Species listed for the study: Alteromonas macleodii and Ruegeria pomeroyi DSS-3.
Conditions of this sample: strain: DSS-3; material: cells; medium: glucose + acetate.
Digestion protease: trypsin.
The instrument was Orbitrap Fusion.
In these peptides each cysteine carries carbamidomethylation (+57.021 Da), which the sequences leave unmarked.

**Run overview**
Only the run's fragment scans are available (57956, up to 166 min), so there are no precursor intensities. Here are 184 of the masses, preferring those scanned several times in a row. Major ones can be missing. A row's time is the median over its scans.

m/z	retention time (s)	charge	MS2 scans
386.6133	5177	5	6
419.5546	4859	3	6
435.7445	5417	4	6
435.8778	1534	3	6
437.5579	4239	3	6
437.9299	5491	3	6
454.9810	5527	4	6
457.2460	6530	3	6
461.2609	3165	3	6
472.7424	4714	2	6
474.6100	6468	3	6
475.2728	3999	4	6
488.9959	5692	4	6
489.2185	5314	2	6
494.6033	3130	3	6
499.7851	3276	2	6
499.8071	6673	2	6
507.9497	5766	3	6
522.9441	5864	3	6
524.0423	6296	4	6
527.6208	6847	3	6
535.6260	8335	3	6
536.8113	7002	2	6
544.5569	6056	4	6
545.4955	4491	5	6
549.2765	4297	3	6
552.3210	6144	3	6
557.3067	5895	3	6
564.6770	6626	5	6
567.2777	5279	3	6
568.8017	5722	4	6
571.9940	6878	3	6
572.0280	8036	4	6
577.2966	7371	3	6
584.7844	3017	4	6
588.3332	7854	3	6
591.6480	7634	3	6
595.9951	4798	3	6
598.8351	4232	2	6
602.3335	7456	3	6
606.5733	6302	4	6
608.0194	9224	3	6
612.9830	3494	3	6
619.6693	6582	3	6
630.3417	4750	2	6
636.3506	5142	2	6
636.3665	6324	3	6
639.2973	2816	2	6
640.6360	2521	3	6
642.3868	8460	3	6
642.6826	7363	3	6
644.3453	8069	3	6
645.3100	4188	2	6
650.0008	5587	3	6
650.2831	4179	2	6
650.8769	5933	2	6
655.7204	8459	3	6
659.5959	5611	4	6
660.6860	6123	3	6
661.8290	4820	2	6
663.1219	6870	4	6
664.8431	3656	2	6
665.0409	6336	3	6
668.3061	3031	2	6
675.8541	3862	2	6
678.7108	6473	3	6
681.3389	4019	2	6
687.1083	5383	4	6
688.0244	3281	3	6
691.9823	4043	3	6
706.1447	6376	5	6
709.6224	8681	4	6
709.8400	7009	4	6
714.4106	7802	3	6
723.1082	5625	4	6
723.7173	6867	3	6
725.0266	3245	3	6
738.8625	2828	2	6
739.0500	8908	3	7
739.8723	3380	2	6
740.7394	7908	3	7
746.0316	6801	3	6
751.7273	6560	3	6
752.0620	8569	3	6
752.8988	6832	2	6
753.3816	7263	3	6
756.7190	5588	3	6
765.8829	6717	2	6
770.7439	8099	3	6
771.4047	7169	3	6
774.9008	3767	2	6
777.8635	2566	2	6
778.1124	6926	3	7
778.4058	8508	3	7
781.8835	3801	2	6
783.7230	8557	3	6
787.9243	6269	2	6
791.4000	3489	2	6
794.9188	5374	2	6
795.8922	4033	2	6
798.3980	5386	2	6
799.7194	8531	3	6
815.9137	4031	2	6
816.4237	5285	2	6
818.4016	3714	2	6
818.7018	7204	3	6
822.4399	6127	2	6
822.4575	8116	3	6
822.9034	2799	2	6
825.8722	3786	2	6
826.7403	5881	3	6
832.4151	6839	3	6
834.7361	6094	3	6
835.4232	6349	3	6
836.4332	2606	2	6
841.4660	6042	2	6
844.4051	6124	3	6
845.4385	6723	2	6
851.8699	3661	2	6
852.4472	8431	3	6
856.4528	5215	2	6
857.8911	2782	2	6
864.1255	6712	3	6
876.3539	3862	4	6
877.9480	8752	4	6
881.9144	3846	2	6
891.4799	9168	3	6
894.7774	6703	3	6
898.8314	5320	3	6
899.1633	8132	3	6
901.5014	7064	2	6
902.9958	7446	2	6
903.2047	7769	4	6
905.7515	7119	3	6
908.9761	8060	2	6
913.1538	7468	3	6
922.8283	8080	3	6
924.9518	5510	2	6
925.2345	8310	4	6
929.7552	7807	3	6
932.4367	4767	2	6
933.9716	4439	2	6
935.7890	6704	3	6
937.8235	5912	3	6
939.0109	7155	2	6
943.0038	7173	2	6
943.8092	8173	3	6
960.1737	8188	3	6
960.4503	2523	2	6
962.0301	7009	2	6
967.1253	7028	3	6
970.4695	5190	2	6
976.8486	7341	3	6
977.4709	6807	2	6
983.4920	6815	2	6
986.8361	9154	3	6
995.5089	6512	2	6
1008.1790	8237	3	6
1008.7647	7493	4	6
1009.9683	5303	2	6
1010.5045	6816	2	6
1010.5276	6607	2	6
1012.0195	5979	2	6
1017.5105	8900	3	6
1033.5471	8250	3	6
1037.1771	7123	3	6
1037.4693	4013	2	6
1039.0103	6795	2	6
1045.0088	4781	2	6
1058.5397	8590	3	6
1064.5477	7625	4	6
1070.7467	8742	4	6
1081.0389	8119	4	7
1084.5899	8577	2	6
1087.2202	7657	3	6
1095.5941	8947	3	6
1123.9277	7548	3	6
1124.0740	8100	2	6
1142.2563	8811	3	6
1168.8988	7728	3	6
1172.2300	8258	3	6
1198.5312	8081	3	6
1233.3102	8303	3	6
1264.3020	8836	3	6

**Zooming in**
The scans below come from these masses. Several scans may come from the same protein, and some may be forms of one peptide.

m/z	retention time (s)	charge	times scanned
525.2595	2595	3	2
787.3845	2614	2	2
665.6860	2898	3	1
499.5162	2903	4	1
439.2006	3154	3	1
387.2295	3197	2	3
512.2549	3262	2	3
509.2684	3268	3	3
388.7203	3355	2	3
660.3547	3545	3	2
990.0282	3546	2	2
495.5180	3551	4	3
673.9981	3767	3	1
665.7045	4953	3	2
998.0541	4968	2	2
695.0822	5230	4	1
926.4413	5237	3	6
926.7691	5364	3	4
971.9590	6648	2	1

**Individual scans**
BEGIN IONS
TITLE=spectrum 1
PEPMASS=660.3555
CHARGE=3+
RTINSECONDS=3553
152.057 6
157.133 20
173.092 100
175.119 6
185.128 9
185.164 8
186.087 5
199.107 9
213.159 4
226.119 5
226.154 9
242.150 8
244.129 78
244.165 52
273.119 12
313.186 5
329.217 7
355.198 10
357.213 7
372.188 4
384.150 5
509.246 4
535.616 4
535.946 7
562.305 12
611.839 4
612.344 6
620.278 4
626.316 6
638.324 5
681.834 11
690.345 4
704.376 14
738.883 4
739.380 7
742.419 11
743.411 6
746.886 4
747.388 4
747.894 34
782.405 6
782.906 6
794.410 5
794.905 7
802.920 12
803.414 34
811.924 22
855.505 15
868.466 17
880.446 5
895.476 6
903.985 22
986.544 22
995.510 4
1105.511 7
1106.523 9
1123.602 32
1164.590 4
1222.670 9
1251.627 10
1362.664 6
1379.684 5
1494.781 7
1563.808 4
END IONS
Peaks accounted for: 244.165 = y(2)+ +PK; 742.419 = y(6)+; 855.505 = y(7)+ +I; 986.544 = y(8)+ +M; 1123.602 = y(9)+ +H; 562.305 = y(9)++; 1222.670 = y(10)+ +V; 611.839 = y(10)++; 704.376 = y(12)++ +GQ; 1494.781 = y(13)+ +S; 747.894 = y(13)++; 811.924 = y(14)++ +Q; 903.985 = y(16)++ +AL; 173.092 = b(2)+ +TA; 244.129 = b(3)+ +A; 357.213 = b(4)+ +L; 226.154 = y(2)-H2O+; 355.198 = y(3)-H2O+; 738.883 = y(13)-H2O++; 802.920 = y(14)-H2O++; 803.414 = y(14)-NH3++; 895.476 = y(16)-NH3++; 226.119 = b(3)-H2O+; 329.217 = a(4)+; 157.133 = internal-AL-CO; 185.128 = internal-AL; 186.087 = internal-GQ; 242.150 = internal-LQ; 273.119 = internal-QSG; 313.186 = internal-ALQ; 372.188 = internal-SGQV; 612.344 = y(10)++ 13C; 739.380 = y(13)-H2O++ 13C
Possible sequences:
  TAALQSGQVHMINRVEPK: 0.99

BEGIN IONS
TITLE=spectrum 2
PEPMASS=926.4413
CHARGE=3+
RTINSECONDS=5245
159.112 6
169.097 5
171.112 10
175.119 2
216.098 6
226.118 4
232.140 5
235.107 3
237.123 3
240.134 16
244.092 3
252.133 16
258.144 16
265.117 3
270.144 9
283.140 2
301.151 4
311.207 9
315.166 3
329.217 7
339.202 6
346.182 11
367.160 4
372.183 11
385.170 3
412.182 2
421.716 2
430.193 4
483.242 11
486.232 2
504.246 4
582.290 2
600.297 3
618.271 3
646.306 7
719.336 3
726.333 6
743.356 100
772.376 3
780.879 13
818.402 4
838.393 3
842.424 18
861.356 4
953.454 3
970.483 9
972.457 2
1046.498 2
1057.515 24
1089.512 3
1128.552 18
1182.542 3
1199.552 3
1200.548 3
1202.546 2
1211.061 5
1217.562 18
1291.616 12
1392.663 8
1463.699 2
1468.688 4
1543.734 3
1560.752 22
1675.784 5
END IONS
Peaks accounted for: 175.119 = y(1)+ +R; 232.140 = y(2)+ +G; 346.182 = y(3)+ +N; 483.242 = y(4)+ +H; 646.306 = y(5)+ +Y; 743.356 = y(6)+ +P; 372.183 = y(6)++; 842.424 = y(7)+ +V; 421.716 = y(7)++; 970.483 = y(8)+ +Q; 1057.515 = y(9)+ +S; 1128.552 = y(10)+ +A; 1291.616 = y(11)+ +Y; 1392.663 = y(12)+ +T; 1463.699 = y(13)+ +A; 1560.752 = y(14)+ +P; 780.879 = y(14)++; 1675.784 = y(15)+ +D; 838.393 = y(15)++; 1089.512 = y(20)++; 1182.542 = y(22)++ +GE; 1211.061 = y(23)++ +G; 171.112 = b(2)+ +IG; 258.144 = b(3)+ +S; 600.297 = b(7)+; 1217.562 = b(13)+; 726.333 = y(6)-NH3+; 953.454 = y(8)-NH3+; 1543.734 = y(14)-NH3+; 1202.546 = y(23)-NH3++; 240.134 = b(3)-H2O+; 339.202 = b(4)-H2O+; 582.290 = b(7)-H2O+; 1199.552 = b(13)-H2O+; 1468.688 = b(16)-H2O+; 169.097 = internal-PA; 216.098 = internal-TN; 235.107 = internal-YA; 237.123 = internal-TY-CO; 244.092 = internal-GGE; 252.133 = internal-PAT-H2O; 265.117 = internal-TY; 270.144 = internal-PAT; 301.151 = internal-GSVG; 315.166 = internal-NSL; 385.170 = internal-DPAT; 430.193 = internal-NSLD; 504.246 = internal-PATYA; 1200.548 = b(13)-H2O+ 13C
Possible sequences:
  IGSVGGESTNSLDPATYASQVPYHNGR: 0.99

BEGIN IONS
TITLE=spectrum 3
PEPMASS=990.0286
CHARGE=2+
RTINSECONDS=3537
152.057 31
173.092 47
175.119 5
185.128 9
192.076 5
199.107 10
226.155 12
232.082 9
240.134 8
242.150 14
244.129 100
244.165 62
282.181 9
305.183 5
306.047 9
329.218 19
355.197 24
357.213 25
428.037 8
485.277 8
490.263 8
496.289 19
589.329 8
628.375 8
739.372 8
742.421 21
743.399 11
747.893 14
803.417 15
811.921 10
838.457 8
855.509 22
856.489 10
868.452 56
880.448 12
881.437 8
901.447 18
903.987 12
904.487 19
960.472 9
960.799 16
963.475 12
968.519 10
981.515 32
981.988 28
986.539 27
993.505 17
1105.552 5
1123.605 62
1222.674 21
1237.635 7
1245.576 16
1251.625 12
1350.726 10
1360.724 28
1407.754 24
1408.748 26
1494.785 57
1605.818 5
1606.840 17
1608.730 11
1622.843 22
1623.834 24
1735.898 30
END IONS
The same neutral mass as scan 1, at another charge and at about the same time. Recurring here: that scan's y(7)+, y(8)+, y(9)+, y(10)+, y(13)+, y(13)++, y(14)++ and y(16)++.
Peaks accounted for: 244.165 = y(2)+ +PK; 628.375 = y(5)+ +RVE; 742.421 = y(6)+ +N; 855.509 = y(7)+ +I; 986.539 = y(8)+ +M; 1123.605 = y(9)+ +H; 1222.674 = y(10)+ +V; 1350.726 = y(11)+ +Q; 1407.754 = y(12)+ +G; 1494.785 = y(13)+ +S; 747.893 = y(13)++; 1622.843 = y(14)+ +Q; 811.921 = y(14)++; 903.987 = y(16)++ +AL; 173.092 = b(2)+ +TA; 244.129 = b(3)+ +A; 357.213 = b(4)+ +L; 485.277 = b(5)+ +Q; 993.505 = b(10)+; 1237.635 = b(12)+ +MI; 1606.840 = b(15)+ +NRV; 1735.898 = b(16)+ +E; 868.452 = b(16)++; 226.155 = y(2)-H2O+; 355.197 = y(3)-H2O+; 1605.818 = y(14)-NH3+; 803.417 = y(14)-NH3++; 739.372 = b(8)-H2O+; 329.218 = a(4)+; 981.515 = p-NH3++; 185.128 = internal-AL; 242.150 = internal-LQ; 904.487 = y(16)++ 13C; 1408.748 = y(12)+ 13C; 1623.834 = y(14)+ 13C
Possible sequences:
  TAALQSGQVHMINRVEPK: 0.99

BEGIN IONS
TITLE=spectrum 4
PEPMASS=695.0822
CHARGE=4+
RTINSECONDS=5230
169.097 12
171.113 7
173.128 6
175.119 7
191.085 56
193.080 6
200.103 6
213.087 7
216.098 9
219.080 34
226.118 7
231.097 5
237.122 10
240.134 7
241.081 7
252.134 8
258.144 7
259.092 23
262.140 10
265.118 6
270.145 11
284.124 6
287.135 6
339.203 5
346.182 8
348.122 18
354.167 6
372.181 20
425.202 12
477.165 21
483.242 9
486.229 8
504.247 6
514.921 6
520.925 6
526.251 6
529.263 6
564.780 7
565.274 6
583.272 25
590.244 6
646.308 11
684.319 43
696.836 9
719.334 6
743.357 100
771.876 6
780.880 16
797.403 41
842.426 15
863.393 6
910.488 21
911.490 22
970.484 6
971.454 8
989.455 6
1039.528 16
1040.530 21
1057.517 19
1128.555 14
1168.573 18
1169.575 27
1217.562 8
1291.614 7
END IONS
The same neutral mass as scan 2, at another charge and at about the same time. Recurring here: scan 2's y(6)+, y(6)++, y(7)+, y(8)+, y(9)+, y(10)+, y(11)+ and y(14)++.
Peaks accounted for: 175.119 = y(1)+ +R; 346.182 = y(3)+ +NG; 483.242 = y(4)+ +H; 646.308 = y(5)+ +Y; 743.357 = y(6)+ +P; 372.181 = y(6)++; 842.426 = y(7)+ +V; 970.484 = y(8)+ +Q; 1057.517 = y(9)+ +S; 529.263 = y(9)++; 1128.555 = y(10)+ +A; 564.780 = y(10)++; 1291.614 = y(11)+ +Y; 696.836 = y(12)++ +T; 780.880 = y(14)++ +PA; 520.925 = y(14)+++; 171.113 = b(2)+ +IG; 258.144 = b(3)+ +S; 989.455 = b(11)+; 1217.562 = b(13)+ +LD; 771.876 = y(14)-H2O++; 240.134 = b(3)-H2O+; 339.203 = b(4)-H2O+; 252.134 = internal-PAT-H2O; 270.145 = internal-PAT; 284.124 = internal-DPA; 287.135 = internal-ASQ; 504.247 = internal-PATYA
Possible sequences:
  IGSVGGESTNSLDPATYASQVPYHNGR: 0.99
Probable second peptide in the scan: SMEEIITGTYDK (2+), giving 219.080 = b(2)+; 262.140 = y(2)+; 348.122 = b(3)+; 425.202 = y(3)+; 477.165 = b(4)+; 526.251 = y(4)+; 583.272 = y(5)+; 590.244 = b(5)+; 684.319 = y(6)+; 797.403 = y(7)+; 910.488 = y(8)+; 1039.528 = y(9)+; 1168.573 = y(10)+

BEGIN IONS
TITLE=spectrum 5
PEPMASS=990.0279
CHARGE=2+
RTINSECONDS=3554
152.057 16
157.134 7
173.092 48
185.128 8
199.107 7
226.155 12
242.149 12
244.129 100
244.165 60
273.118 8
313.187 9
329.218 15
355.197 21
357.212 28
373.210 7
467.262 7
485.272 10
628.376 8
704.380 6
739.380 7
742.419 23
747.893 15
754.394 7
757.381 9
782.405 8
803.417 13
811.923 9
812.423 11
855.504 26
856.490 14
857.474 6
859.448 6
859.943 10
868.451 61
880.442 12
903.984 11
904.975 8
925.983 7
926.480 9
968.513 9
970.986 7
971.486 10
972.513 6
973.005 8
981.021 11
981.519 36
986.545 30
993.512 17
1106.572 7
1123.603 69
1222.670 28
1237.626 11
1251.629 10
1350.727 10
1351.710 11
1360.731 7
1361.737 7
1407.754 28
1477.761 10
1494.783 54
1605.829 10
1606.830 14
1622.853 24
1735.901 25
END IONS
The same precursor as scan 3 and at about the same time. Shared peaks include that scan's y(10)+, y(11)+, y(12)+, y(13)+, y(13)++, y(14)+, y(14)++ and y(16)++.
Peaks accounted for: 244.165 = y(2)+ +PK; 373.210 = y(3)+ +E; 628.376 = y(5)+ +RV; 742.419 = y(6)+ +N; 855.504 = y(7)+ +I; 986.545 = y(8)+ +M; 1123.603 = y(9)+ +H; 1222.670 = y(10)+ +V; 1350.727 = y(11)+ +Q; 1407.754 = y(12)+ +G; 704.380 = y(12)++; 1494.783 = y(13)+ +S; 747.893 = y(13)++; 1622.853 = y(14)+ +Q; 811.923 = y(14)++; 903.984 = y(16)++ +AL; 173.092 = b(2)+ +TA; 244.129 = b(3)+ +A; 357.212 = b(4)+ +L; 485.272 = b(5)+ +Q; 757.381 = b(8)+ +SGQ; 993.512 = b(10)+ +VH; 1237.626 = b(12)+ +MI; 754.394 = b(14)++ +NR; 1735.901 = b(16)+ +VE; 868.451 = b(16)++; 226.155 = y(2)-H2O+; 355.197 = y(3)-H2O+; 1106.572 = y(9)-NH3+; 1477.761 = y(13)-NH3+; 1605.829 = y(14)-NH3+; 803.417 = y(14)-NH3++; 467.262 = b(5)-H2O+; 739.380 = b(8)-H2O+; 859.448 = b(16)-H2O++; 859.943 = b(16)-NH3++; 329.218 = a(4)+; 981.021 = p-H2O++; 981.519 = p-NH3++; 157.134 = internal-AL-CO; 185.128 = internal-AL; 242.149 = internal-LQ; 273.118 = internal-QSG; 313.187 = internal-ALQ; 812.423 = y(14)++ 13C; 1606.830 = y(14)-NH3+ 13C
Possible sequences:
  TAALQSGQVHMINRVEPK: 0.99

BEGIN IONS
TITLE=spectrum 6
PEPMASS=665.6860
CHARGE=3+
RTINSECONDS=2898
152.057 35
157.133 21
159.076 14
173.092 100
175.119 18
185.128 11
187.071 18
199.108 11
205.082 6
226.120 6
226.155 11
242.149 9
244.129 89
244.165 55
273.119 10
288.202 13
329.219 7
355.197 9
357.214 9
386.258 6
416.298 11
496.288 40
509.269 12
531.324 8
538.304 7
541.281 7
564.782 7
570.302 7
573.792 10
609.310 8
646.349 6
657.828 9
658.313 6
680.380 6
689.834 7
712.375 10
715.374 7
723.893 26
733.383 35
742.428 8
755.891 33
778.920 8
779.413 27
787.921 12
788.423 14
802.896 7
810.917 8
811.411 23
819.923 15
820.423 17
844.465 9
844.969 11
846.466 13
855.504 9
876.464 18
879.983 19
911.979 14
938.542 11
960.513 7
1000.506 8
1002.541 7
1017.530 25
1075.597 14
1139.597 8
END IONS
Compared with scan 1, the neutral mass is about 15.99 Da heavier. The peaks in common include that scan's b(2)+, b(3)+, b(4)+, y(2)+ and y(7)+. Shifted by that mass, divided by the ion's charge: that scan's y(8)+ to 1002.541, y(9)+ to 1139.597, y(9)++ to 570.302, y(12)++ to 712.375, y(13)++ to 755.891.
Peaks accounted for: 244.165 = y(2)+ +PK; 855.504 = y(7)+; 1002.541 = y(8)+ +M[Oxidation]; 1139.597 = y(9)+ +H; 570.302 = y(9)++; 712.375 = y(12)++ +GQV; 755.891 = y(13)++ +S; 819.923 = y(14)++ +Q; 876.464 = y(15)++ +L; 911.979 = y(16)++ +A; 173.092 = b(2)+ +TA; 244.129 = b(3)+ +A; 357.214 = b(4)+ +L; 226.155 = y(2)-H2O+; 355.197 = y(3)-H2O+; 938.542 = y(8)-CH4SO+; 1075.597 = y(9)-CH4SO+; 538.304 = y(9)-CH4SO++; 680.380 = y(12)-CH4SO++; 723.893 = y(13)-CH4SO++; 787.921 = y(14)-CH4SO++; 810.917 = y(14)-H2O++; 811.411 = y(14)-NH3++; 844.465 = y(15)-CH4SO++; 879.983 = y(16)-CH4SO++; 226.120 = b(3)-H2O+; 329.219 = a(4)+; 157.133 = internal-AL-CO; 185.128 = internal-AL; 242.149 = internal-LQ; 273.119 = internal-QSG; 788.423 = y(14)-CH4SO++ 13C; 820.423 = y(14)++ 13C; 844.969 = y(15)-CH4SO++ 13C
Possible sequences:
  TAALQSGQVHM[Oxidation]INRVEPK: 0.99

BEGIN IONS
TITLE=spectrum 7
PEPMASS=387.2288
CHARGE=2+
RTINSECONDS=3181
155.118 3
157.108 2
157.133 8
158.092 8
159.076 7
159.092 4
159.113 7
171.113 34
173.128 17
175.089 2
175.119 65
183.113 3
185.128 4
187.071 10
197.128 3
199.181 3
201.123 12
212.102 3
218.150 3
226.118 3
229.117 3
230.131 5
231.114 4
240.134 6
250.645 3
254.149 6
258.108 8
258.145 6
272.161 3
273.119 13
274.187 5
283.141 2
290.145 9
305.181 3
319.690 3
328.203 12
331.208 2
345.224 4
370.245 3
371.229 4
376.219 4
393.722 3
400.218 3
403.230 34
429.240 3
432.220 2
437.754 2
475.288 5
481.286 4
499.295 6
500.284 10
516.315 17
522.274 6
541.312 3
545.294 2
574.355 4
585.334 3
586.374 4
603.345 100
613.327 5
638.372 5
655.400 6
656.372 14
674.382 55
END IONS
Peaks accounted for: 175.119 = y(1)+ +R; 290.145 = y(2)+ +D; 403.230 = y(3)+ +L; 516.315 = y(4)+ +L; 603.345 = y(5)+ +S; 674.382 = y(6)+ +A; 171.113 = b(2)+ +VA; 258.145 = b(3)+ +S; 371.229 = b(4)+ +L; 157.108 = y(1)-H2O+; 158.092 = y(1)-NH3+; 273.119 = y(2)-NH3+; 585.334 = y(5)-H2O+; 656.372 = y(6)-H2O+; 240.134 = b(3)-H2O+; 159.076 = internal-AS; 173.128 = internal-SL-CO; 183.113 = internal-SL-H2O; 201.123 = internal-SL; 229.117 = internal-LD; 254.149 = internal-ASL-H2O; 272.161 = internal-ASL
Possible sequences:
  VASLLDR: 0.99

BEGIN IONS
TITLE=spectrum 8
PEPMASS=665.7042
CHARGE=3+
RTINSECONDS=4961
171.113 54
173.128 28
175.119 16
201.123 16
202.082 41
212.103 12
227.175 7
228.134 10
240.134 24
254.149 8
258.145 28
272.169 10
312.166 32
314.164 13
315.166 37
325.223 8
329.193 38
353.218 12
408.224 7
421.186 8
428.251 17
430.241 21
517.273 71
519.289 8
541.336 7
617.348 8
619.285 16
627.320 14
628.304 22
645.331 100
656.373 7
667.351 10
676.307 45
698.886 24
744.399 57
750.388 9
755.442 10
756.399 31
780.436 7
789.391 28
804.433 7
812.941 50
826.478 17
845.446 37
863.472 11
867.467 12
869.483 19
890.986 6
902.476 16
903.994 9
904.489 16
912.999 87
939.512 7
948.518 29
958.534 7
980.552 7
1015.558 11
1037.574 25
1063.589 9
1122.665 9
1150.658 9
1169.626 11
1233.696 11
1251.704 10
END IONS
Compared with scan 7, the neutral mass is about 1221.65 Da heavier. The peaks in common include scan 7's b(2)+, b(3)+ and y(1)+.
Peaks accounted for: 175.119 = y(1)+ +R; 329.193 = y(3)+ +PG; 430.241 = y(4)+ +T; 517.273 = y(5)+ +S; 645.331 = y(6)+ +Q; 744.399 = y(7)+ +V; 845.446 = y(8)+ +T; 958.534 = y(9)+ +L; 1169.626 = y(11)+ +PN; 698.886 = y(13)++ +RA; 756.399 = y(14)++ +D; 812.941 = y(15)++ +L; 869.483 = y(16)++ +L; 912.999 = y(17)++ +S; 948.518 = y(18)++ +A; 171.113 = b(2)+ +VA; 258.145 = b(3)+ +S; 755.442 = b(7)+; 826.478 = b(8)+ +A; 1037.574 = b(10)+ +PN; 519.289 = b(10)++; 1150.658 = b(11)+ +L; 1251.704 = b(12)+ +T; 312.166 = y(3)-NH3+; 627.320 = y(6)-H2O+; 628.304 = y(6)-NH3+; 314.164 = y(6)-H2O++; 804.433 = y(15)-NH3++; 903.994 = y(17)-H2O++; 904.489 = y(17)-NH3++; 939.512 = y(18)-H2O++; 240.134 = b(3)-H2O+; 353.218 = b(4)-H2O+; 1233.696 = b(12)-H2O+; 617.348 = b(12)-H2O++; 902.476 = b(18)-NH3++; 1122.665 = a(11)+; 173.128 = internal-SL-CO; 201.123 = internal-SL; 212.103 = internal-PN; 227.175 = internal-LL; 228.134 = internal-NL
Possible sequences:
  VASLLDRAPNLTVQSTPGR: 0.99
Probable second peptide in the scan: SNILLIGPTGCGK (2+), giving 202.082 = b(2)+; 315.166 = b(3)+; 421.186 = y(4)+; 428.251 = b(4)+; 541.336 = b(5)+; 619.285 = y(6)+; 676.307 = y(7)+; 789.391 = y(8)+; 1015.558 = y(10)+

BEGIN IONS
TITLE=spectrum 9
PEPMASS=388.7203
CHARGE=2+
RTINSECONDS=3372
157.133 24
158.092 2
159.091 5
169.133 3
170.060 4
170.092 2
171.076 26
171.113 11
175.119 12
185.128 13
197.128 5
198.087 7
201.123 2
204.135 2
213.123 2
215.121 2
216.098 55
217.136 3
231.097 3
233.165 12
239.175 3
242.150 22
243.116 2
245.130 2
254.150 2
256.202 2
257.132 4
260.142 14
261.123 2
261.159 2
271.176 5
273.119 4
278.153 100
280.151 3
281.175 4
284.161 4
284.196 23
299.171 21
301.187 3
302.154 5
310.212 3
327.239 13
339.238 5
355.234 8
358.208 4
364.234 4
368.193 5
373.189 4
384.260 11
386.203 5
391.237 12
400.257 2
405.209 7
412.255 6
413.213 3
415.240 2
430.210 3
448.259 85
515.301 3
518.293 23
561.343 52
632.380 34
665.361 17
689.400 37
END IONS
Peaks accounted for: 278.153 = y(2)+ +MK; 391.237 = y(3)+ +I; 448.259 = y(4)+ +G; 561.343 = y(5)+ +L; 281.175 = y(5)++; 632.380 = y(6)+ +A; 689.400 = y(7)+ +G; 216.098 = b(3)+ +SGA; 386.203 = b(5)+ +LG; 260.142 = y(2)-H2O+; 198.087 = b(3)-H2O+; 368.193 = b(5)-H2O+; 358.208 = a(5)+; 157.133 = internal-AL-CO; 171.113 = internal-LG; 185.128 = internal-AL; 217.136 = internal-IM-CO; 242.150 = internal-GAL; 245.130 = internal-IM; 284.196 = internal-LGI; 299.171 = internal-GALG; 302.154 = internal-GIM; 355.234 = internal-ALGI; 415.240 = internal-LGIM
Possible sequences:
  SGALGIMK: 0.99

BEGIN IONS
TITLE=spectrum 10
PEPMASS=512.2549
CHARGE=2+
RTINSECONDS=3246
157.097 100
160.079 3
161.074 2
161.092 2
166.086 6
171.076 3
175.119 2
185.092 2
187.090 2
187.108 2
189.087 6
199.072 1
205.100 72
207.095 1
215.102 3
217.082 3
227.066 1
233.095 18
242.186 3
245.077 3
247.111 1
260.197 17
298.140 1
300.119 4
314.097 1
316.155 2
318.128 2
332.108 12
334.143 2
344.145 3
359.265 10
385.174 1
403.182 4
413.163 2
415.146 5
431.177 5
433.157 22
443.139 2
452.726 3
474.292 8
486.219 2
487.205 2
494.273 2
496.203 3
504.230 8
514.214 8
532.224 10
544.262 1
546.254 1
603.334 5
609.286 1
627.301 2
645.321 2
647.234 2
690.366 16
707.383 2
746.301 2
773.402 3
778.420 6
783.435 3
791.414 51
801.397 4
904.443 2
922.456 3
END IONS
Peaks accounted for: 260.197 = y(2)+ +LK; 359.265 = y(3)+ +V; 474.292 = y(4)+ +D; 603.334 = y(5)+ +E; 690.366 = y(6)+ +S; 791.414 = y(7)+ +T; 922.456 = y(8)+ +M; 233.095 = b(2)+ +TM; 334.143 = b(3)+ +T; 242.186 = y(2)-H2O+; 773.402 = y(7)-H2O+; 904.443 = y(8)-H2O+; 452.726 = y(8)-H2O++; 647.234 = b(6)-H2O+; 746.301 = b(7)-H2O+; 205.100 = a(2)+; 161.092 = internal-TS-CO; 171.076 = internal-TS-H2O; 187.108 = internal-DV-CO; 189.087 = internal-TS; 199.072 = internal-SE-H2O; 215.102 = internal-DV; 217.082 = internal-SE; 227.066 = internal-ED-H2O; 245.077 = internal-ED; 300.119 = internal-TSE-H2O; 314.097 = internal-SED-H2O; 318.128 = internal-TSE; 332.108 = internal-SED; 344.145 = internal-EDV; 431.177 = internal-SEDV; 433.157 = internal-TSED
Possible sequences:
  TMTSEDVLK: 0.99

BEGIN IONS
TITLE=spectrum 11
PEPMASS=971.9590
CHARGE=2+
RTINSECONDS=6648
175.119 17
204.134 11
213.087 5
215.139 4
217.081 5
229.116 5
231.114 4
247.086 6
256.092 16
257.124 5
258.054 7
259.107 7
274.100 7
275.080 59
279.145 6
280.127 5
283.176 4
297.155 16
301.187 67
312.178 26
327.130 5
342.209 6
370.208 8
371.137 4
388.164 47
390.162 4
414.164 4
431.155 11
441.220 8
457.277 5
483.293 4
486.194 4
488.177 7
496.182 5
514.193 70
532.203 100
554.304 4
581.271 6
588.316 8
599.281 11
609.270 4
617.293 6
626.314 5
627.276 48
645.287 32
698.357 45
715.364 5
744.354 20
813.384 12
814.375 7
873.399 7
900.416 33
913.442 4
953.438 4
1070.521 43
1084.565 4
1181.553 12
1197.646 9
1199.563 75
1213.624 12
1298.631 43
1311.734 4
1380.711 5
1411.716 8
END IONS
Peaks accounted for: 175.119 = y(1)+ +R; 312.178 = y(2)+ +H; 441.220 = y(3)+ +E; 554.304 = y(4)+ +I; 698.357 = y(6)+ +GS; 813.384 = y(7)+ +D; 900.416 = y(8)+ +S; 1070.521 = y(10)+ +VA; 1199.563 = y(11)+ +E; 1298.631 = y(12)+ +V; 1411.716 = y(13)+ +L; 259.107 = b(2)+ +[Gln->pyro-Glu]-QF; 431.155 = b(4)+ +GD; 532.203 = b(5)+ +T; 645.287 = b(6)+ +L; 744.354 = b(7)+ +V; 873.399 = b(8)+ +E; 953.438 = y(9)-H2O+; 1181.553 = y(11)-H2O+; 514.193 = b(5)-H2O+; 627.276 = b(6)-H2O+; 231.114 = a(2)+; 617.293 = a(6)+; 215.139 = internal-TL; 217.081 = internal-DT; 229.116 = internal-VE
Possible sequences:
  [Gln->pyro-Glu]-QFGDTLVEVASDGSIEHR: 0.99
Probable second peptide in the scan: NCLIGAGALITENKEIPDNSLVMGVPGK (3+), giving 204.134 = y(2)+; 275.080 = b(2)+; 301.187 = y(3)+; 388.164 = b(3)+; 457.277 = y(5)+; 588.316 = y(6)+; 1213.624 = b(12)+

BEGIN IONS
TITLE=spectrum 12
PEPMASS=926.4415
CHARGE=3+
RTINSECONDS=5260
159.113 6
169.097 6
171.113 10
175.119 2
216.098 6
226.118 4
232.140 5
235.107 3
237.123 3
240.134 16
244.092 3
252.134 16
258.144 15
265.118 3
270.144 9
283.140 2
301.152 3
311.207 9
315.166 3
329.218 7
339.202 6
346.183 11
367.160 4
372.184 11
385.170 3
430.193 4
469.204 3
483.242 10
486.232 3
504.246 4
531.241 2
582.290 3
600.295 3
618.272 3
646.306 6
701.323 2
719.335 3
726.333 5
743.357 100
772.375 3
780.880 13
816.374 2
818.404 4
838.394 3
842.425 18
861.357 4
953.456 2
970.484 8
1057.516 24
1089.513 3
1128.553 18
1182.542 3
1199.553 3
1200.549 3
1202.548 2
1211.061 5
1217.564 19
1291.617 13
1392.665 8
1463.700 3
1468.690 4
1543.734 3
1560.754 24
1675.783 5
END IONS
The same precursor as scan 2 and at about the same time. The peaks in common include scan 2's y(13)+, y(14)+, y(14)++, y(15)+, y(15)++, y(20)++, y(22)++ and y(23)++.
Peaks accounted for: 175.119 = y(1)+ +R; 232.140 = y(2)+ +G; 346.183 = y(3)+ +N; 483.242 = y(4)+ +H; 646.306 = y(5)+ +Y; 743.357 = y(6)+ +P; 372.184 = y(6)++; 842.425 = y(7)+ +V; 970.484 = y(8)+ +Q; 1057.516 = y(9)+ +S; 1128.553 = y(10)+ +A; 1291.617 = y(11)+ +Y; 1392.665 = y(12)+ +T; 1463.700 = y(13)+ +A; 1560.754 = y(14)+ +P; 780.880 = y(14)++; 1675.783 = y(15)+ +D; 838.394 = y(15)++; 1089.513 = y(20)++; 1182.542 = y(22)++ +GE; 1211.061 = y(23)++ +G; 171.113 = b(2)+ +IG; 258.144 = b(3)+ +S; 600.295 = b(7)+; 1217.564 = b(13)+; 726.333 = y(6)-NH3+; 953.456 = y(8)-NH3+; 1543.734 = y(14)-NH3+; 1202.548 = y(23)-NH3++; 240.134 = b(3)-H2O+; 339.202 = b(4)-H2O+; 582.290 = b(7)-H2O+; 1199.553 = b(13)-H2O+; 1468.690 = b(16)-H2O+; 169.097 = internal-PA; 216.098 = internal-TN; 235.107 = internal-YA; 237.123 = internal-TY-CO; 244.092 = internal-GGE; 252.134 = internal-PAT-H2O; 265.118 = internal-TY; 270.144 = internal-PAT; 301.152 = internal-GSVG; 315.166 = internal-NSL; 385.170 = internal-DPAT; 430.193 = internal-NSLD; 504.246 = internal-PATYA; 1200.549 = b(13)-H2O+ 13C
Possible sequences:
  IGSVGGESTNSLDPATYASQVPYHNGR: 0.99

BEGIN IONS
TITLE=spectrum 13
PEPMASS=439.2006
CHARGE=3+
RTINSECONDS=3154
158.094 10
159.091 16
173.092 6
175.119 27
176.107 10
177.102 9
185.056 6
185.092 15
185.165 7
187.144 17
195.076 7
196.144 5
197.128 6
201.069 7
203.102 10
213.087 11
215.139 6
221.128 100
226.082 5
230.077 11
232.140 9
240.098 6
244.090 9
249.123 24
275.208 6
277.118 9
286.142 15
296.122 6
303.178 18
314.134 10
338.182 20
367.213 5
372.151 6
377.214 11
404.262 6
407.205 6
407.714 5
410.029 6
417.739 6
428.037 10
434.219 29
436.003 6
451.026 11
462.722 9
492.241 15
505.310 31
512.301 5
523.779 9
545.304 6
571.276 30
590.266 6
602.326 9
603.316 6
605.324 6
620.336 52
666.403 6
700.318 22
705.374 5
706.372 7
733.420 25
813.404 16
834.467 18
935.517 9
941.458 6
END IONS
Peaks accounted for: 175.119 = y(1)+ +R; 232.140 = y(2)+ +G; 303.178 = y(3)+ +A; 434.219 = y(4)+ +M; 571.276 = y(5)+ +H; 286.142 = y(5)++; 700.318 = y(6)+ +E; 813.404 = y(7)+ +L; 407.205 = y(7)++; 941.458 = y(8)+ +Q; 158.094 = y(1)-NH3+; 462.722 = y(8)-NH3++; 372.151 = internal-NEQ
Possible sequences:
  MNEQLEHMAGR: 0.99
Probable second peptide in the scan: TFETTLDTTRK (3+), giving 249.123 = b(2)+; 404.262 = y(3)+; 505.310 = y(4)+; 620.336 = y(5)+; 733.420 = y(6)+; 834.467 = y(7)+; 935.517 = y(8)+

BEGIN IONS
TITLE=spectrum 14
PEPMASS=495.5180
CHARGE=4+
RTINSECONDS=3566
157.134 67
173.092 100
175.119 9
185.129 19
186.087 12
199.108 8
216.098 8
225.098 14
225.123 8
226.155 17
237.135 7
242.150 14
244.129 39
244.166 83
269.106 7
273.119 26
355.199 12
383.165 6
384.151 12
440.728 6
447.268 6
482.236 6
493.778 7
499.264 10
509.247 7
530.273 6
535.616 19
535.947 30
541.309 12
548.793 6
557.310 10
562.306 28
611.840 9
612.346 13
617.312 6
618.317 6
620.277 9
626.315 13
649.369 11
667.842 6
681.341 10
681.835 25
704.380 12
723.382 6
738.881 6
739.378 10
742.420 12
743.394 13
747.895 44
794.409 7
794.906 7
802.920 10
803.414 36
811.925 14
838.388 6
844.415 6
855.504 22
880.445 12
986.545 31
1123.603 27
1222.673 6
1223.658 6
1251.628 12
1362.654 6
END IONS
Same neutral mass as scan 3, at another charge and at about the same time. The peaks in common include scan 3's y(2)+, y(6)+, y(7)+, y(8)+, y(9)+, y(10)+, y(13)++ and y(14)++.
Peaks accounted for: 244.166 = y(2)+ +PK; 742.420 = y(6)+; 855.504 = y(7)+ +I; 986.545 = y(8)+ +M; 493.778 = y(8)++; 1123.603 = y(9)+ +H; 562.306 = y(9)++; 1222.673 = y(10)+ +V; 611.840 = y(10)++; 704.380 = y(12)++ +GQ; 747.895 = y(13)++ +S; 811.925 = y(14)++ +Q; 173.092 = b(2)+ +TA; 244.129 = b(3)+ +A; 226.155 = y(2)-H2O+; 355.199 = y(3)-H2O+; 802.920 = y(14)-H2O++; 803.414 = y(14)-NH3++; 739.378 = b(8)-H2O+; 157.134 = internal-AL-CO; 185.129 = internal-AL; 186.087 = internal-GQ; 216.098 = internal-QS; 237.135 = internal-VH; 242.150 = internal-LQ; 269.106 = internal-HM; 273.119 = internal-QSG; 499.264 = internal-NRVE; 612.346 = y(10)++ 13C
Possible sequences:
  TAALQSGQVHMINRVEPK: 0.99

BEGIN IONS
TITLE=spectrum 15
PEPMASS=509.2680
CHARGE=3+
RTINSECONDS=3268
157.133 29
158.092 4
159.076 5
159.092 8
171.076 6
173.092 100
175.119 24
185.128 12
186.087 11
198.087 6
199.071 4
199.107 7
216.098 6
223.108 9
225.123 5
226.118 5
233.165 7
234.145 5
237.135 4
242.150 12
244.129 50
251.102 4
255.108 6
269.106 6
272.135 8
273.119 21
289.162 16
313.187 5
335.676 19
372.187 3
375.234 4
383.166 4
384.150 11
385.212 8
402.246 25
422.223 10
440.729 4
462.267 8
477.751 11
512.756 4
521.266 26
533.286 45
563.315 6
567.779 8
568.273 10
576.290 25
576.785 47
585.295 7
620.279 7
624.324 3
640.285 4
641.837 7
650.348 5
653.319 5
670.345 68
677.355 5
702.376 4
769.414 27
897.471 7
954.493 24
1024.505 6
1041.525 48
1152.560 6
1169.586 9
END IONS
Relative to scan 5, this peptide measures about 453.26 Da lighter. Shared peaks include scan 5's b(2)+ and b(3)+. Shifted by that mass: that scan's y(5)+ to 175.119 (y(1)+ here), y(6)+ to 289.162 (y(2)+ here), y(7)+ to 402.246 (y(3)+ here), y(8)+ to 533.286 (y(4)+ here), y(9)+ to 670.345 (y(5)+ here).
Peaks accounted for: 175.119 = y(1)+ +R; 289.162 = y(2)+ +N; 402.246 = y(3)+ +I; 533.286 = y(4)+ +M; 670.345 = y(5)+ +H; 335.676 = y(5)++; 769.414 = y(6)+ +V; 385.212 = y(6)++; 897.471 = y(7)+ +Q; 954.493 = y(8)+ +G; 477.751 = y(8)++; 1041.525 = y(9)+ +S; 521.266 = y(9)++; 1169.586 = y(10)+ +Q; 585.295 = y(10)++; 641.837 = y(11)++ +L; 677.355 = y(12)++ +A; 173.092 = b(2)+ +TA; 244.129 = b(3)+ +A; 158.092 = y(1)-NH3+; 272.135 = y(2)-NH3+; 653.319 = y(5)-NH3+; 440.729 = y(7)-NH3++; 1024.505 = y(9)-NH3+; 512.756 = y(9)-NH3++; 1152.560 = y(10)-NH3+; 576.290 = y(10)-H2O++; 576.785 = y(10)-NH3++; 226.118 = b(3)-H2O+; 157.133 = internal-AL-CO; 185.128 = internal-AL; 186.087 = internal-GQ; 198.087 = internal-QS-H2O; 216.098 = internal-QS; 237.135 = internal-VH; 242.150 = internal-LQ; 255.108 = internal-QSG-H2O; 269.106 = internal-HM; 273.119 = internal-QSG; 313.187 = internal-ALQ; 372.187 = internal-SGQV
Possible sequences:
  TAALQSGQVHMINR: 0.99

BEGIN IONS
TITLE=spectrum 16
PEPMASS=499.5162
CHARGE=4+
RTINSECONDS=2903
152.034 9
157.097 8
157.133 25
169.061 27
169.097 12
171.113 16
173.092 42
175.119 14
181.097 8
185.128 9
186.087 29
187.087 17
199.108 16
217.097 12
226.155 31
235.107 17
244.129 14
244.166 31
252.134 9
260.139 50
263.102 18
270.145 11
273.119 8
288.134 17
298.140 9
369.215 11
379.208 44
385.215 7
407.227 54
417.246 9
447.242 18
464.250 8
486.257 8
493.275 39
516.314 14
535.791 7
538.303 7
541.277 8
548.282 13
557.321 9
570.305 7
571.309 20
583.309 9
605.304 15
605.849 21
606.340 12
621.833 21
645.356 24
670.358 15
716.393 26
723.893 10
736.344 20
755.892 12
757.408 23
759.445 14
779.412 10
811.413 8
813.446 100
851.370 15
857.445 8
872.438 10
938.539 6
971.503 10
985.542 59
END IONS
Same neutral mass as scan 6, in a different charge state and at about the same time. Shared peaks include that scan's b(2)+, b(3)+, y(2)+, y(9)++ and y(13)++.
Peaks accounted for: 244.166 = y(2)+ +PK; 570.305 = y(9)++; 755.892 = y(13)++; 173.092 = b(2)+ +TA; 244.129 = b(3)+ +A; 226.155 = y(2)-H2O+; 938.539 = y(8)-CH4SO+; 538.303 = y(9)-CH4SO++; 723.893 = y(13)-CH4SO++; 811.413 = y(14)-NH3++
Possible sequences:
  TAALQSGQVHM[Oxidation]INRVEPK: 0.90
Probable second peptide in the scan: GQPAEVLER (2+), giving 175.119 = y(1)+; 186.087 = b(2)+; 417.246 = y(3)+; 516.314 = y(4)+; 645.356 = y(5)+; 716.393 = y(6)+; 813.446 = y(7)+

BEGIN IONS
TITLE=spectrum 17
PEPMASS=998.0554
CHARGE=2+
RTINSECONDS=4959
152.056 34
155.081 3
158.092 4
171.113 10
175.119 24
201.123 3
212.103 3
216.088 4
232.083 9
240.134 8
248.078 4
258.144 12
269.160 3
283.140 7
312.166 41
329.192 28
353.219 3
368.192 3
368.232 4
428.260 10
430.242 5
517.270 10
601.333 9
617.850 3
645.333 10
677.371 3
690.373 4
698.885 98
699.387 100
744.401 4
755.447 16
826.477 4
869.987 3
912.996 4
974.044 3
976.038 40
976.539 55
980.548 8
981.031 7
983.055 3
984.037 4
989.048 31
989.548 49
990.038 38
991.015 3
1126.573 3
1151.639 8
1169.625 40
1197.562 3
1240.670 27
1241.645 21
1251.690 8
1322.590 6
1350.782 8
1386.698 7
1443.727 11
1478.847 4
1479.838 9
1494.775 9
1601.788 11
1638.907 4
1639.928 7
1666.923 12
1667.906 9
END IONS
The same neutral mass as scan 8, at another charge and at about the same time. The peaks in common include that scan's y(3)+, y(4)+, y(5)+, y(6)+, y(7)+, y(11)+, y(13)++ and y(17)++.
Peaks accounted for: 175.119 = y(1)+ +R; 329.192 = y(3)+ +PG; 430.242 = y(4)+ +T; 517.270 = y(5)+ +S; 645.333 = y(6)+ +Q; 744.401 = y(7)+ +V; 1169.625 = y(11)+; 1240.670 = y(12)+ +A; 698.885 = y(13)++ +R; 912.996 = y(17)++; 171.113 = b(2)+ +VA; 258.144 = b(3)+ +S; 755.447 = b(7)+; 826.477 = b(8)+ +A; 1251.690 = b(12)+; 1350.782 = b(13)+ +V; 1478.847 = b(14)+ +Q; 1666.923 = b(16)+ +ST; 158.092 = y(1)-NH3+; 312.166 = y(3)-NH3+; 1151.639 = y(11)-H2O+; 690.373 = y(13)-NH3++; 1494.775 = y(14)-NH3+; 240.134 = b(3)-H2O+; 353.219 = b(4)-H2O+; 617.850 = b(12)-NH3++; 1638.907 = a(16)+; 989.048 = p-H2O++; 989.548 = p-NH3++; 155.081 = internal-PG; 201.123 = internal-SL; 212.103 = internal-PN; 283.140 = internal-APN; 699.387 = y(13)++ 13C
Possible sequences:
  VASLLDRAPNLTVQSTPGR: 0.99

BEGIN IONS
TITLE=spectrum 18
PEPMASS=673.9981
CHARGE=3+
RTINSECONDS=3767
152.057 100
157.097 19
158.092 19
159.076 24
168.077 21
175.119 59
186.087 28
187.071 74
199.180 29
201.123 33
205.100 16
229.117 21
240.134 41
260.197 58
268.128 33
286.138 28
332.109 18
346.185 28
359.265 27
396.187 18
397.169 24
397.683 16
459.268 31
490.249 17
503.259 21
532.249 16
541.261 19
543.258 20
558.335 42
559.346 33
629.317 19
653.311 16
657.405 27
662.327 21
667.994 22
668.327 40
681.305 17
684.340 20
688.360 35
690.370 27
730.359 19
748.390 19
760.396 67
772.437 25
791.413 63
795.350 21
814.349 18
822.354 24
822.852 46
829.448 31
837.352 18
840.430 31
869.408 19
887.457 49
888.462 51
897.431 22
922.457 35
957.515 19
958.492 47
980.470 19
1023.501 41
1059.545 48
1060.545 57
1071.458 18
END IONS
Against scan 10, the neutral mass is about 996.48 Da heavier. Recurring here: scan 10's y(2)+, y(3)+, y(6)+, y(7)+ and y(8)+.
Peaks accounted for: 260.197 = y(2)+ +LK; 359.265 = y(3)+ +V; 690.370 = y(6)+ +SED; 791.413 = y(7)+ +T; 922.457 = y(8)+ +M; 1023.501 = y(9)+ +T; 730.359 = y(13)++; 186.087 = b(2)+ +QG; 168.077 = b(2)-H2O+; 268.128 = b(3)-NH3+; 396.187 = b(4)-H2O+; 397.169 = b(4)-NH3+; 543.258 = b(5)-H2O+; 681.305 = b(6)-NH3+; 795.350 = b(7)-NH3+; 397.683 = b(7)-H2O++; 980.470 = b(9)-NH3+; 541.261 = b(10)-NH3++; 822.354 = b(15)-H2O++; 822.852 = b(15)-NH3++; 158.092 = a(2)+; 667.994 = p-H2O+++; 668.327 = p-NH3+++; 332.109 = internal-SED
Possible sequences:
  QGVEFHNGKTMTSEDVLK: 0.90
Probable second peptide in the scan: GEVTADDVVINGR (2+), giving 175.119 = y(1)+; 187.071 = b(2)+; 286.138 = b(3)+; 346.185 = y(3)+; 459.268 = y(4)+; 558.335 = y(5)+; 657.405 = y(6)+; 887.457 = y(8)+; 958.492 = y(9)+; 1059.545 = y(10)+

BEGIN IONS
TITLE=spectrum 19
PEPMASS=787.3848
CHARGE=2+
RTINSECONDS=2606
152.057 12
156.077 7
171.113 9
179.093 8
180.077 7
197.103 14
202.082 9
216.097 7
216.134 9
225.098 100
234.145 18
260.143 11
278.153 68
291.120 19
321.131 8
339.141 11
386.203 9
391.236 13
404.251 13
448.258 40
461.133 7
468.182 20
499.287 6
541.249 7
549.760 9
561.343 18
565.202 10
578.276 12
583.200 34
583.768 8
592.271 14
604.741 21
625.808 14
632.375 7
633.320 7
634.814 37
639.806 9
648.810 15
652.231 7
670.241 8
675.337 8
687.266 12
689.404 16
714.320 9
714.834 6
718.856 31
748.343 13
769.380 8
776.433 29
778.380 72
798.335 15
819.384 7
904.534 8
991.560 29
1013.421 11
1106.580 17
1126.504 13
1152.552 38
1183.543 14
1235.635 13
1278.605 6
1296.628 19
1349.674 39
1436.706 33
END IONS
Against scan 9, the neutral mass is about 797.33 Da heavier. The peaks in common include that scan's y(2)+, y(3)+, y(4)+, y(5)+, y(6)+ and y(7)+. Shifted by that mass: scan 9's b(3)+ to 1013.421 (b(10)+ here), b(5)+ to 1183.543 (b(12)+ here).
Peaks accounted for: 278.153 = y(2)+ +MK; 391.236 = y(3)+ +I; 448.258 = y(4)+ +G; 561.343 = y(5)+ +L; 632.375 = y(6)+ +A; 689.404 = y(7)+ +G; 776.433 = y(8)+ +S; 904.534 = y(9)+ +K; 991.560 = y(10)+ +S; 1106.580 = y(11)+ +D; 1235.635 = y(12)+ +E; 1349.674 = y(13)+ +N; 675.337 = y(13)++; 1436.706 = y(14)+ +S; 718.856 = y(14)++; 225.098 = b(2)+ +HS; 339.141 = b(3)+ +N; 468.182 = b(4)+ +E; 583.200 = b(5)+ +D; 670.241 = b(6)+ +S; 798.335 = b(7)+ +K; 1013.421 = b(10)+ +SGA; 1126.504 = b(11)+ +L; 1183.543 = b(12)+ +G; 592.271 = b(12)++; 1296.628 = b(13)+ +I; 648.810 = b(13)++; 714.320 = b(14)++ +M; 260.143 = y(2)-H2O+; 321.131 = b(3)-H2O+; 565.202 = b(5)-H2O+; 652.231 = b(6)-H2O+; 1278.605 = b(13)-H2O+; 639.806 = b(13)-H2O++; 197.103 = a(2)+; 778.380 = p-H2O++; 171.113 = internal-LG; 202.082 = internal-SN; 216.097 = internal-SGA; 216.134 = internal-SK
Possible sequences:
  HSNEDSKSGALGIMK: 0.99

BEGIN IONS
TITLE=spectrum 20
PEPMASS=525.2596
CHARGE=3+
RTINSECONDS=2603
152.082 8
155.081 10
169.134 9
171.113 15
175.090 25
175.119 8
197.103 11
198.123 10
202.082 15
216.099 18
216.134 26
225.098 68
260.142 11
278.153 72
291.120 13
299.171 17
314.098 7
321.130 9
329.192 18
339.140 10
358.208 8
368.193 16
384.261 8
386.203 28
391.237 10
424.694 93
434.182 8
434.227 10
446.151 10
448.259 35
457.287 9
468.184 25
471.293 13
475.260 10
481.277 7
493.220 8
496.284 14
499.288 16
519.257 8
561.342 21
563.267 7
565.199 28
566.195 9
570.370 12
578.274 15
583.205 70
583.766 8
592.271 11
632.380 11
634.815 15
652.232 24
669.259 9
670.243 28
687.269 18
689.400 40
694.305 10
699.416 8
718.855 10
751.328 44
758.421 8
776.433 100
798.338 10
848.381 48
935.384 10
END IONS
The same neutral mass as scan 19, in a different charge state and at about the same time. The peaks in common include that scan's y(2)+, y(3)+, y(4)+, y(5)+, y(6)+, y(7)+, y(8)+ and y(14)++.
Peaks accounted for: 278.153 = y(2)+ +MK; 391.237 = y(3)+ +I; 448.259 = y(4)+ +G; 561.342 = y(5)+ +L; 632.380 = y(6)+ +A; 689.400 = y(7)+ +G; 776.433 = y(8)+ +S; 496.284 = y(10)++ +SK; 718.855 = y(14)++; 225.098 = b(2)+ +HS; 339.140 = b(3)+ +N; 468.184 = b(4)+ +E; 583.205 = b(5)+ +D; 670.243 = b(6)+ +S; 798.338 = b(7)+ +K; 592.271 = b(12)++; 260.142 = y(2)-H2O+; 758.421 = y(8)-H2O+; 321.130 = b(3)-H2O+; 565.199 = b(5)-H2O+; 652.232 = b(6)-H2O+; 434.182 = b(8)-H2O++; 197.103 = a(2)+; 519.257 = p-H2O+++; 171.113 = internal-LG; 198.123 = internal-SK-H2O; 202.082 = internal-SN; 216.099 = internal-SGA; 216.134 = internal-SK; 299.171 = internal-GALG; 446.151 = internal-SNED
Possible sequences:
  HSNEDSKSGALGIMK: 0.99
Probable second peptide in the scan: VSYELKPGR (2+), giving 175.119 = y(1)+; 329.192 = y(3)+; 457.287 = y(4)+; 570.370 = y(5)+; 699.416 = y(6)+

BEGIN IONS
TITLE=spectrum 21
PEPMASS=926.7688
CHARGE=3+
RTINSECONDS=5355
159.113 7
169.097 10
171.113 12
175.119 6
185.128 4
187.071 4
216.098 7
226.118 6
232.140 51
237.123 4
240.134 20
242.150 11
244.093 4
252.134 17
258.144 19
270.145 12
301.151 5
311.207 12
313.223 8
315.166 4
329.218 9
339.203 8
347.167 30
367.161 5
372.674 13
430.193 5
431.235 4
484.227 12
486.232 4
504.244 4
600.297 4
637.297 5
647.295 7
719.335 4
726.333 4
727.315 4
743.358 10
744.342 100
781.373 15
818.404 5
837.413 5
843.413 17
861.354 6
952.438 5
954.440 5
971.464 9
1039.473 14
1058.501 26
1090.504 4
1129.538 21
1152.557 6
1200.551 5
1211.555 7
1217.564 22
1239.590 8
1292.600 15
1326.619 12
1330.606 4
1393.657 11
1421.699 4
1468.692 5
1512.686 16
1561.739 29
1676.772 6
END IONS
Against scan 12, this peptide measures about 0.98 Da heavier. Recurring here: that scan's b(2)+, b(3)+, b(7)+, b(13)+, y(1)+ and y(2)+. Moved by the same mass, divided by the ion's charge: that scan's y(3)+ to 347.167, y(4)+ to 484.227, y(5)+ to 647.295, y(6)+ to 744.342, y(6)++ to 372.674.
Peaks accounted for: 175.119 = y(1)+ +R; 232.140 = y(2)+ +G; 347.167 = y(3)+ +N[Deamidated]; 484.227 = y(4)+ +H; 647.295 = y(5)+ +Y; 744.342 = y(6)+ +P; 372.674 = y(6)++; 843.413 = y(7)+ +V; 971.464 = y(8)+ +Q; 1058.501 = y(9)+ +S; 1129.538 = y(10)+ +A; 1292.600 = y(11)+ +Y; 1393.657 = y(12)+ +T; 1561.739 = y(14)+ +PA; 781.373 = y(14)++; 1676.772 = y(15)+ +D; 1211.555 = y(23)++; 171.113 = b(2)+ +IG; 258.144 = b(3)+ +S; 600.297 = b(7)+; 1217.564 = b(13)+; 727.315 = y(6)-NH3+; 954.440 = y(8)-NH3+; 240.134 = b(3)-H2O+; 339.203 = b(4)-H2O+; 1468.692 = b(16)-H2O+; 169.097 = internal-PA; 187.071 = internal-GE; 216.098 = internal-TN; 244.093 = internal-GGE; 252.134 = internal-PAT-H2O; 270.145 = internal-PAT; 301.151 = internal-GSVG; 315.166 = internal-NSL; 430.193 = internal-NSLD; 504.244 = internal-PATYA
Possible sequences:
  IGSVGGESTNSLDPATYASQVPYHN[Deamidated]GR: 0.99

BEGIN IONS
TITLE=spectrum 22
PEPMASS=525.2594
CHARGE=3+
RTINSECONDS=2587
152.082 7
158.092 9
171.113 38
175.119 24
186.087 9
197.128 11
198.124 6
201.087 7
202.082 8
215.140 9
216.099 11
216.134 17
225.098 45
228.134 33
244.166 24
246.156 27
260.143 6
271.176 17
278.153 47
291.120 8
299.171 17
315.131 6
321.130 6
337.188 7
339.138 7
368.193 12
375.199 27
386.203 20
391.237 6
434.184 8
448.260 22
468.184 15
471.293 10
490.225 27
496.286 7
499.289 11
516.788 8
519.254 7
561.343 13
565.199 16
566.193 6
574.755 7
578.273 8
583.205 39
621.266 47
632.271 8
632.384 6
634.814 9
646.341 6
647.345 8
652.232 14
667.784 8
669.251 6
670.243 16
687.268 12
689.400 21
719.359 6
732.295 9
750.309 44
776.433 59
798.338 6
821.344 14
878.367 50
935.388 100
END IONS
Same precursor as scan 20 and at about the same time. Shared peaks include scan 20's y(2)+, y(3)+, y(4)+, y(5)+, y(6)+, y(7)+, y(8)+ and y(10)++.
Peaks accounted for: 278.153 = y(2)+ +MK; 391.237 = y(3)+ +I; 448.260 = y(4)+ +G; 561.343 = y(5)+ +L; 632.384 = y(6)+ +A; 689.400 = y(7)+ +G; 776.433 = y(8)+ +S; 496.286 = y(10)++ +SK; 225.098 = b(2)+ +HS; 339.138 = b(3)+ +N; 468.184 = b(4)+ +E; 583.205 = b(5)+ +D; 670.243 = b(6)+ +S; 798.338 = b(7)+ +K; 260.143 = y(2)-H2O+; 321.130 = b(3)-H2O+; 565.199 = b(5)-H2O+; 652.232 = b(6)-H2O+; 434.184 = b(8)-H2O++; 519.254 = p-H2O+++; 216.099 = internal-SGA
Possible sequences:
  HSNEDSKSGALGIMK: 0.99
Probable second peptide in the scan: LGGAEMDEAR (2+), giving 171.113 = b(2)+; 175.119 = y(1)+; 228.134 = b(3)+; 246.156 = y(2)+; 299.171 = b(4)+; 375.199 = y(3)+; 490.225 = y(4)+; 621.266 = y(5)+; 750.309 = y(6)+; 821.344 = y(7)+; 878.367 = y(8)+; 935.388 = y(9)+

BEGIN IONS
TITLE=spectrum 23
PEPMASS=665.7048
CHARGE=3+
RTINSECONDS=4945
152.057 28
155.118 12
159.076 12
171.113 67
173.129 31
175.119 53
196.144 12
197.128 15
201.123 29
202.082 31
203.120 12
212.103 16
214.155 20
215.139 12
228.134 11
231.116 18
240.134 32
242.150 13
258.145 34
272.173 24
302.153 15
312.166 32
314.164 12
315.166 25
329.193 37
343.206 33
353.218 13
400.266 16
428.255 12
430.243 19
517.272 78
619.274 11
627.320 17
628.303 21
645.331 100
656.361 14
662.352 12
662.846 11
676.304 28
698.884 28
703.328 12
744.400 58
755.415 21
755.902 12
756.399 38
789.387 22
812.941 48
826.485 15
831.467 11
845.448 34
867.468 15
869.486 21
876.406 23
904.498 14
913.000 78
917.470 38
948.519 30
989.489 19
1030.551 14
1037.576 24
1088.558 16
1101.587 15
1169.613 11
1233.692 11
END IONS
The same precursor as scan 8 and at about the same time. The peaks in common include scan 8's y(7)+, y(8)+, y(13)++, y(14)++, y(15)++, y(16)++, y(17)++ and y(18)++.
Peaks accounted for: 175.119 = y(1)+ +R; 329.193 = y(3)+ +PG; 430.243 = y(4)+ +T; 517.272 = y(5)+ +S; 645.331 = y(6)+ +Q; 744.400 = y(7)+ +V; 845.448 = y(8)+ +T; 698.884 = y(13)++; 756.399 = y(14)++ +D; 812.941 = y(15)++ +L; 869.486 = y(16)++ +L; 913.000 = y(17)++ +S; 948.519 = y(18)++ +A; 171.113 = b(2)+ +VA; 258.145 = b(3)+ +S; 826.485 = b(8)+; 1037.576 = b(10)+ +PN; 312.166 = y(3)-NH3+; 627.320 = y(6)-H2O+; 628.303 = y(6)-NH3+; 314.164 = y(6)-H2O++; 240.134 = b(3)-H2O+; 353.218 = b(4)-H2O+; 1233.692 = b(12)-H2O+; 159.076 = internal-AS; 173.129 = internal-SL-CO; 197.128 = internal-LT-H2O; 201.123 = internal-SL; 212.103 = internal-PN; 215.139 = internal-LT; 228.134 = internal-NL; 315.166 = internal-VQS
Possible sequences:
  VASLLDRAPNLTVQSTPGR: 0.99

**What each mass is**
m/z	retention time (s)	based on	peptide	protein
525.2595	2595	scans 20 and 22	HSNEDSKSGALGIMK	Peptide/nickel/opine uptake family ABC transporter, periplasmic substrate-binding protein (Q5LP55)
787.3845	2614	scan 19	HSNEDSKSGALGIMK	Peptide/nickel/opine uptake family ABC transporter, periplasmic substrate-binding protein (Q5LP55)
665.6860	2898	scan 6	TAALQSGQVHM[Oxidation]INRVEPK	Peptide/nickel/opine uptake family ABC transporter, periplasmic substrate-binding protein (Q5LP55)
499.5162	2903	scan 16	TAALQSGQVHM[Oxidation]INRVEPK	Peptide/nickel/opine uptake family ABC transporter, periplasmic substrate-binding protein (Q5LP55)
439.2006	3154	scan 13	MNEQLEHMAGR	Peptide/nickel/opine uptake family ABC transporter, periplasmic substrate-binding protein (Q5LP55)
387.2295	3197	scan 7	VASLLDR	Peptide/nickel/opine uptake family ABC transporter, periplasmic substrate-binding protein (Q5LP55)
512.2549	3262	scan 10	TMTSEDVLK	Peptide/nickel/opine uptake family ABC transporter, periplasmic substrate-binding protein (Q5LP55)
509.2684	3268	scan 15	TAALQSGQVHMINR	Peptide/nickel/opine uptake family ABC transporter, periplasmic substrate-binding protein (Q5LP55)
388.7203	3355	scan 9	SGALGIMK	Peptide/nickel/opine uptake family ABC transporter, periplasmic substrate-binding protein (Q5LP55)
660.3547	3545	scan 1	TAALQSGQVHMINRVEPK	Peptide/nickel/opine uptake family ABC transporter, periplasmic substrate-binding protein (Q5LP55)
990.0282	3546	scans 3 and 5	TAALQSGQVHMINRVEPK	Peptide/nickel/opine uptake family ABC transporter, periplasmic substrate-binding protein (Q5LP55)
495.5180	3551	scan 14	TAALQSGQVHMINRVEPK	Peptide/nickel/opine uptake family ABC transporter, periplasmic substrate-binding protein (Q5LP55)
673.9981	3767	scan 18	QGVEFHNGKTMTSEDVLK	Peptide/nickel/opine uptake family ABC transporter, periplasmic substrate-binding protein (Q5LP55)
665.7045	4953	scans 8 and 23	VASLLDRAPNLTVQSTPGR	Peptide/nickel/opine uptake family ABC transporter, periplasmic substrate-binding protein (Q5LP55)
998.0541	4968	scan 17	VASLLDRAPNLTVQSTPGR	Peptide/nickel/opine uptake family ABC transporter, periplasmic substrate-binding protein (Q5LP55)
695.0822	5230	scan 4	IGSVGGESTNSLDPATYASQVPYHNGR	Peptide/nickel/opine uptake family ABC transporter, periplasmic substrate-binding protein (Q5LP55)
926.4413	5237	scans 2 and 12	IGSVGGESTNSLDPATYASQVPYHNGR	Peptide/nickel/opine uptake family ABC transporter, periplasmic substrate-binding protein (Q5LP55)
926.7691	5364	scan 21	IGSVGGESTNSLDPATYASQVPYHN[Deamidated]GR	Peptide/nickel/opine uptake family ABC transporter, periplasmic substrate-binding protein (Q5LP55)
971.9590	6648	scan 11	[Gln->pyro-Glu]-QFGDTLVEVASDGSIEHR	Peptide/nickel/opine uptake family ABC transporter, periplasmic substrate-binding protein (Q5LP55)

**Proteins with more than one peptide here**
- Scans 1, 2, 3, 4, 5, 6, 7, 8, 9, 10, 11, 12, 13, 14, 15, 16, 17, 18, 19, 20, 21, 22 and 23: 11 peptides of Peptide/nickel/opine uptake family ABC transporter, periplasmic substrate-binding protein (SPO2995, Q5LP55). These scans cover residues 32-42, 88-132, 152-169, 174-188 and 281-317 of its 558 residues.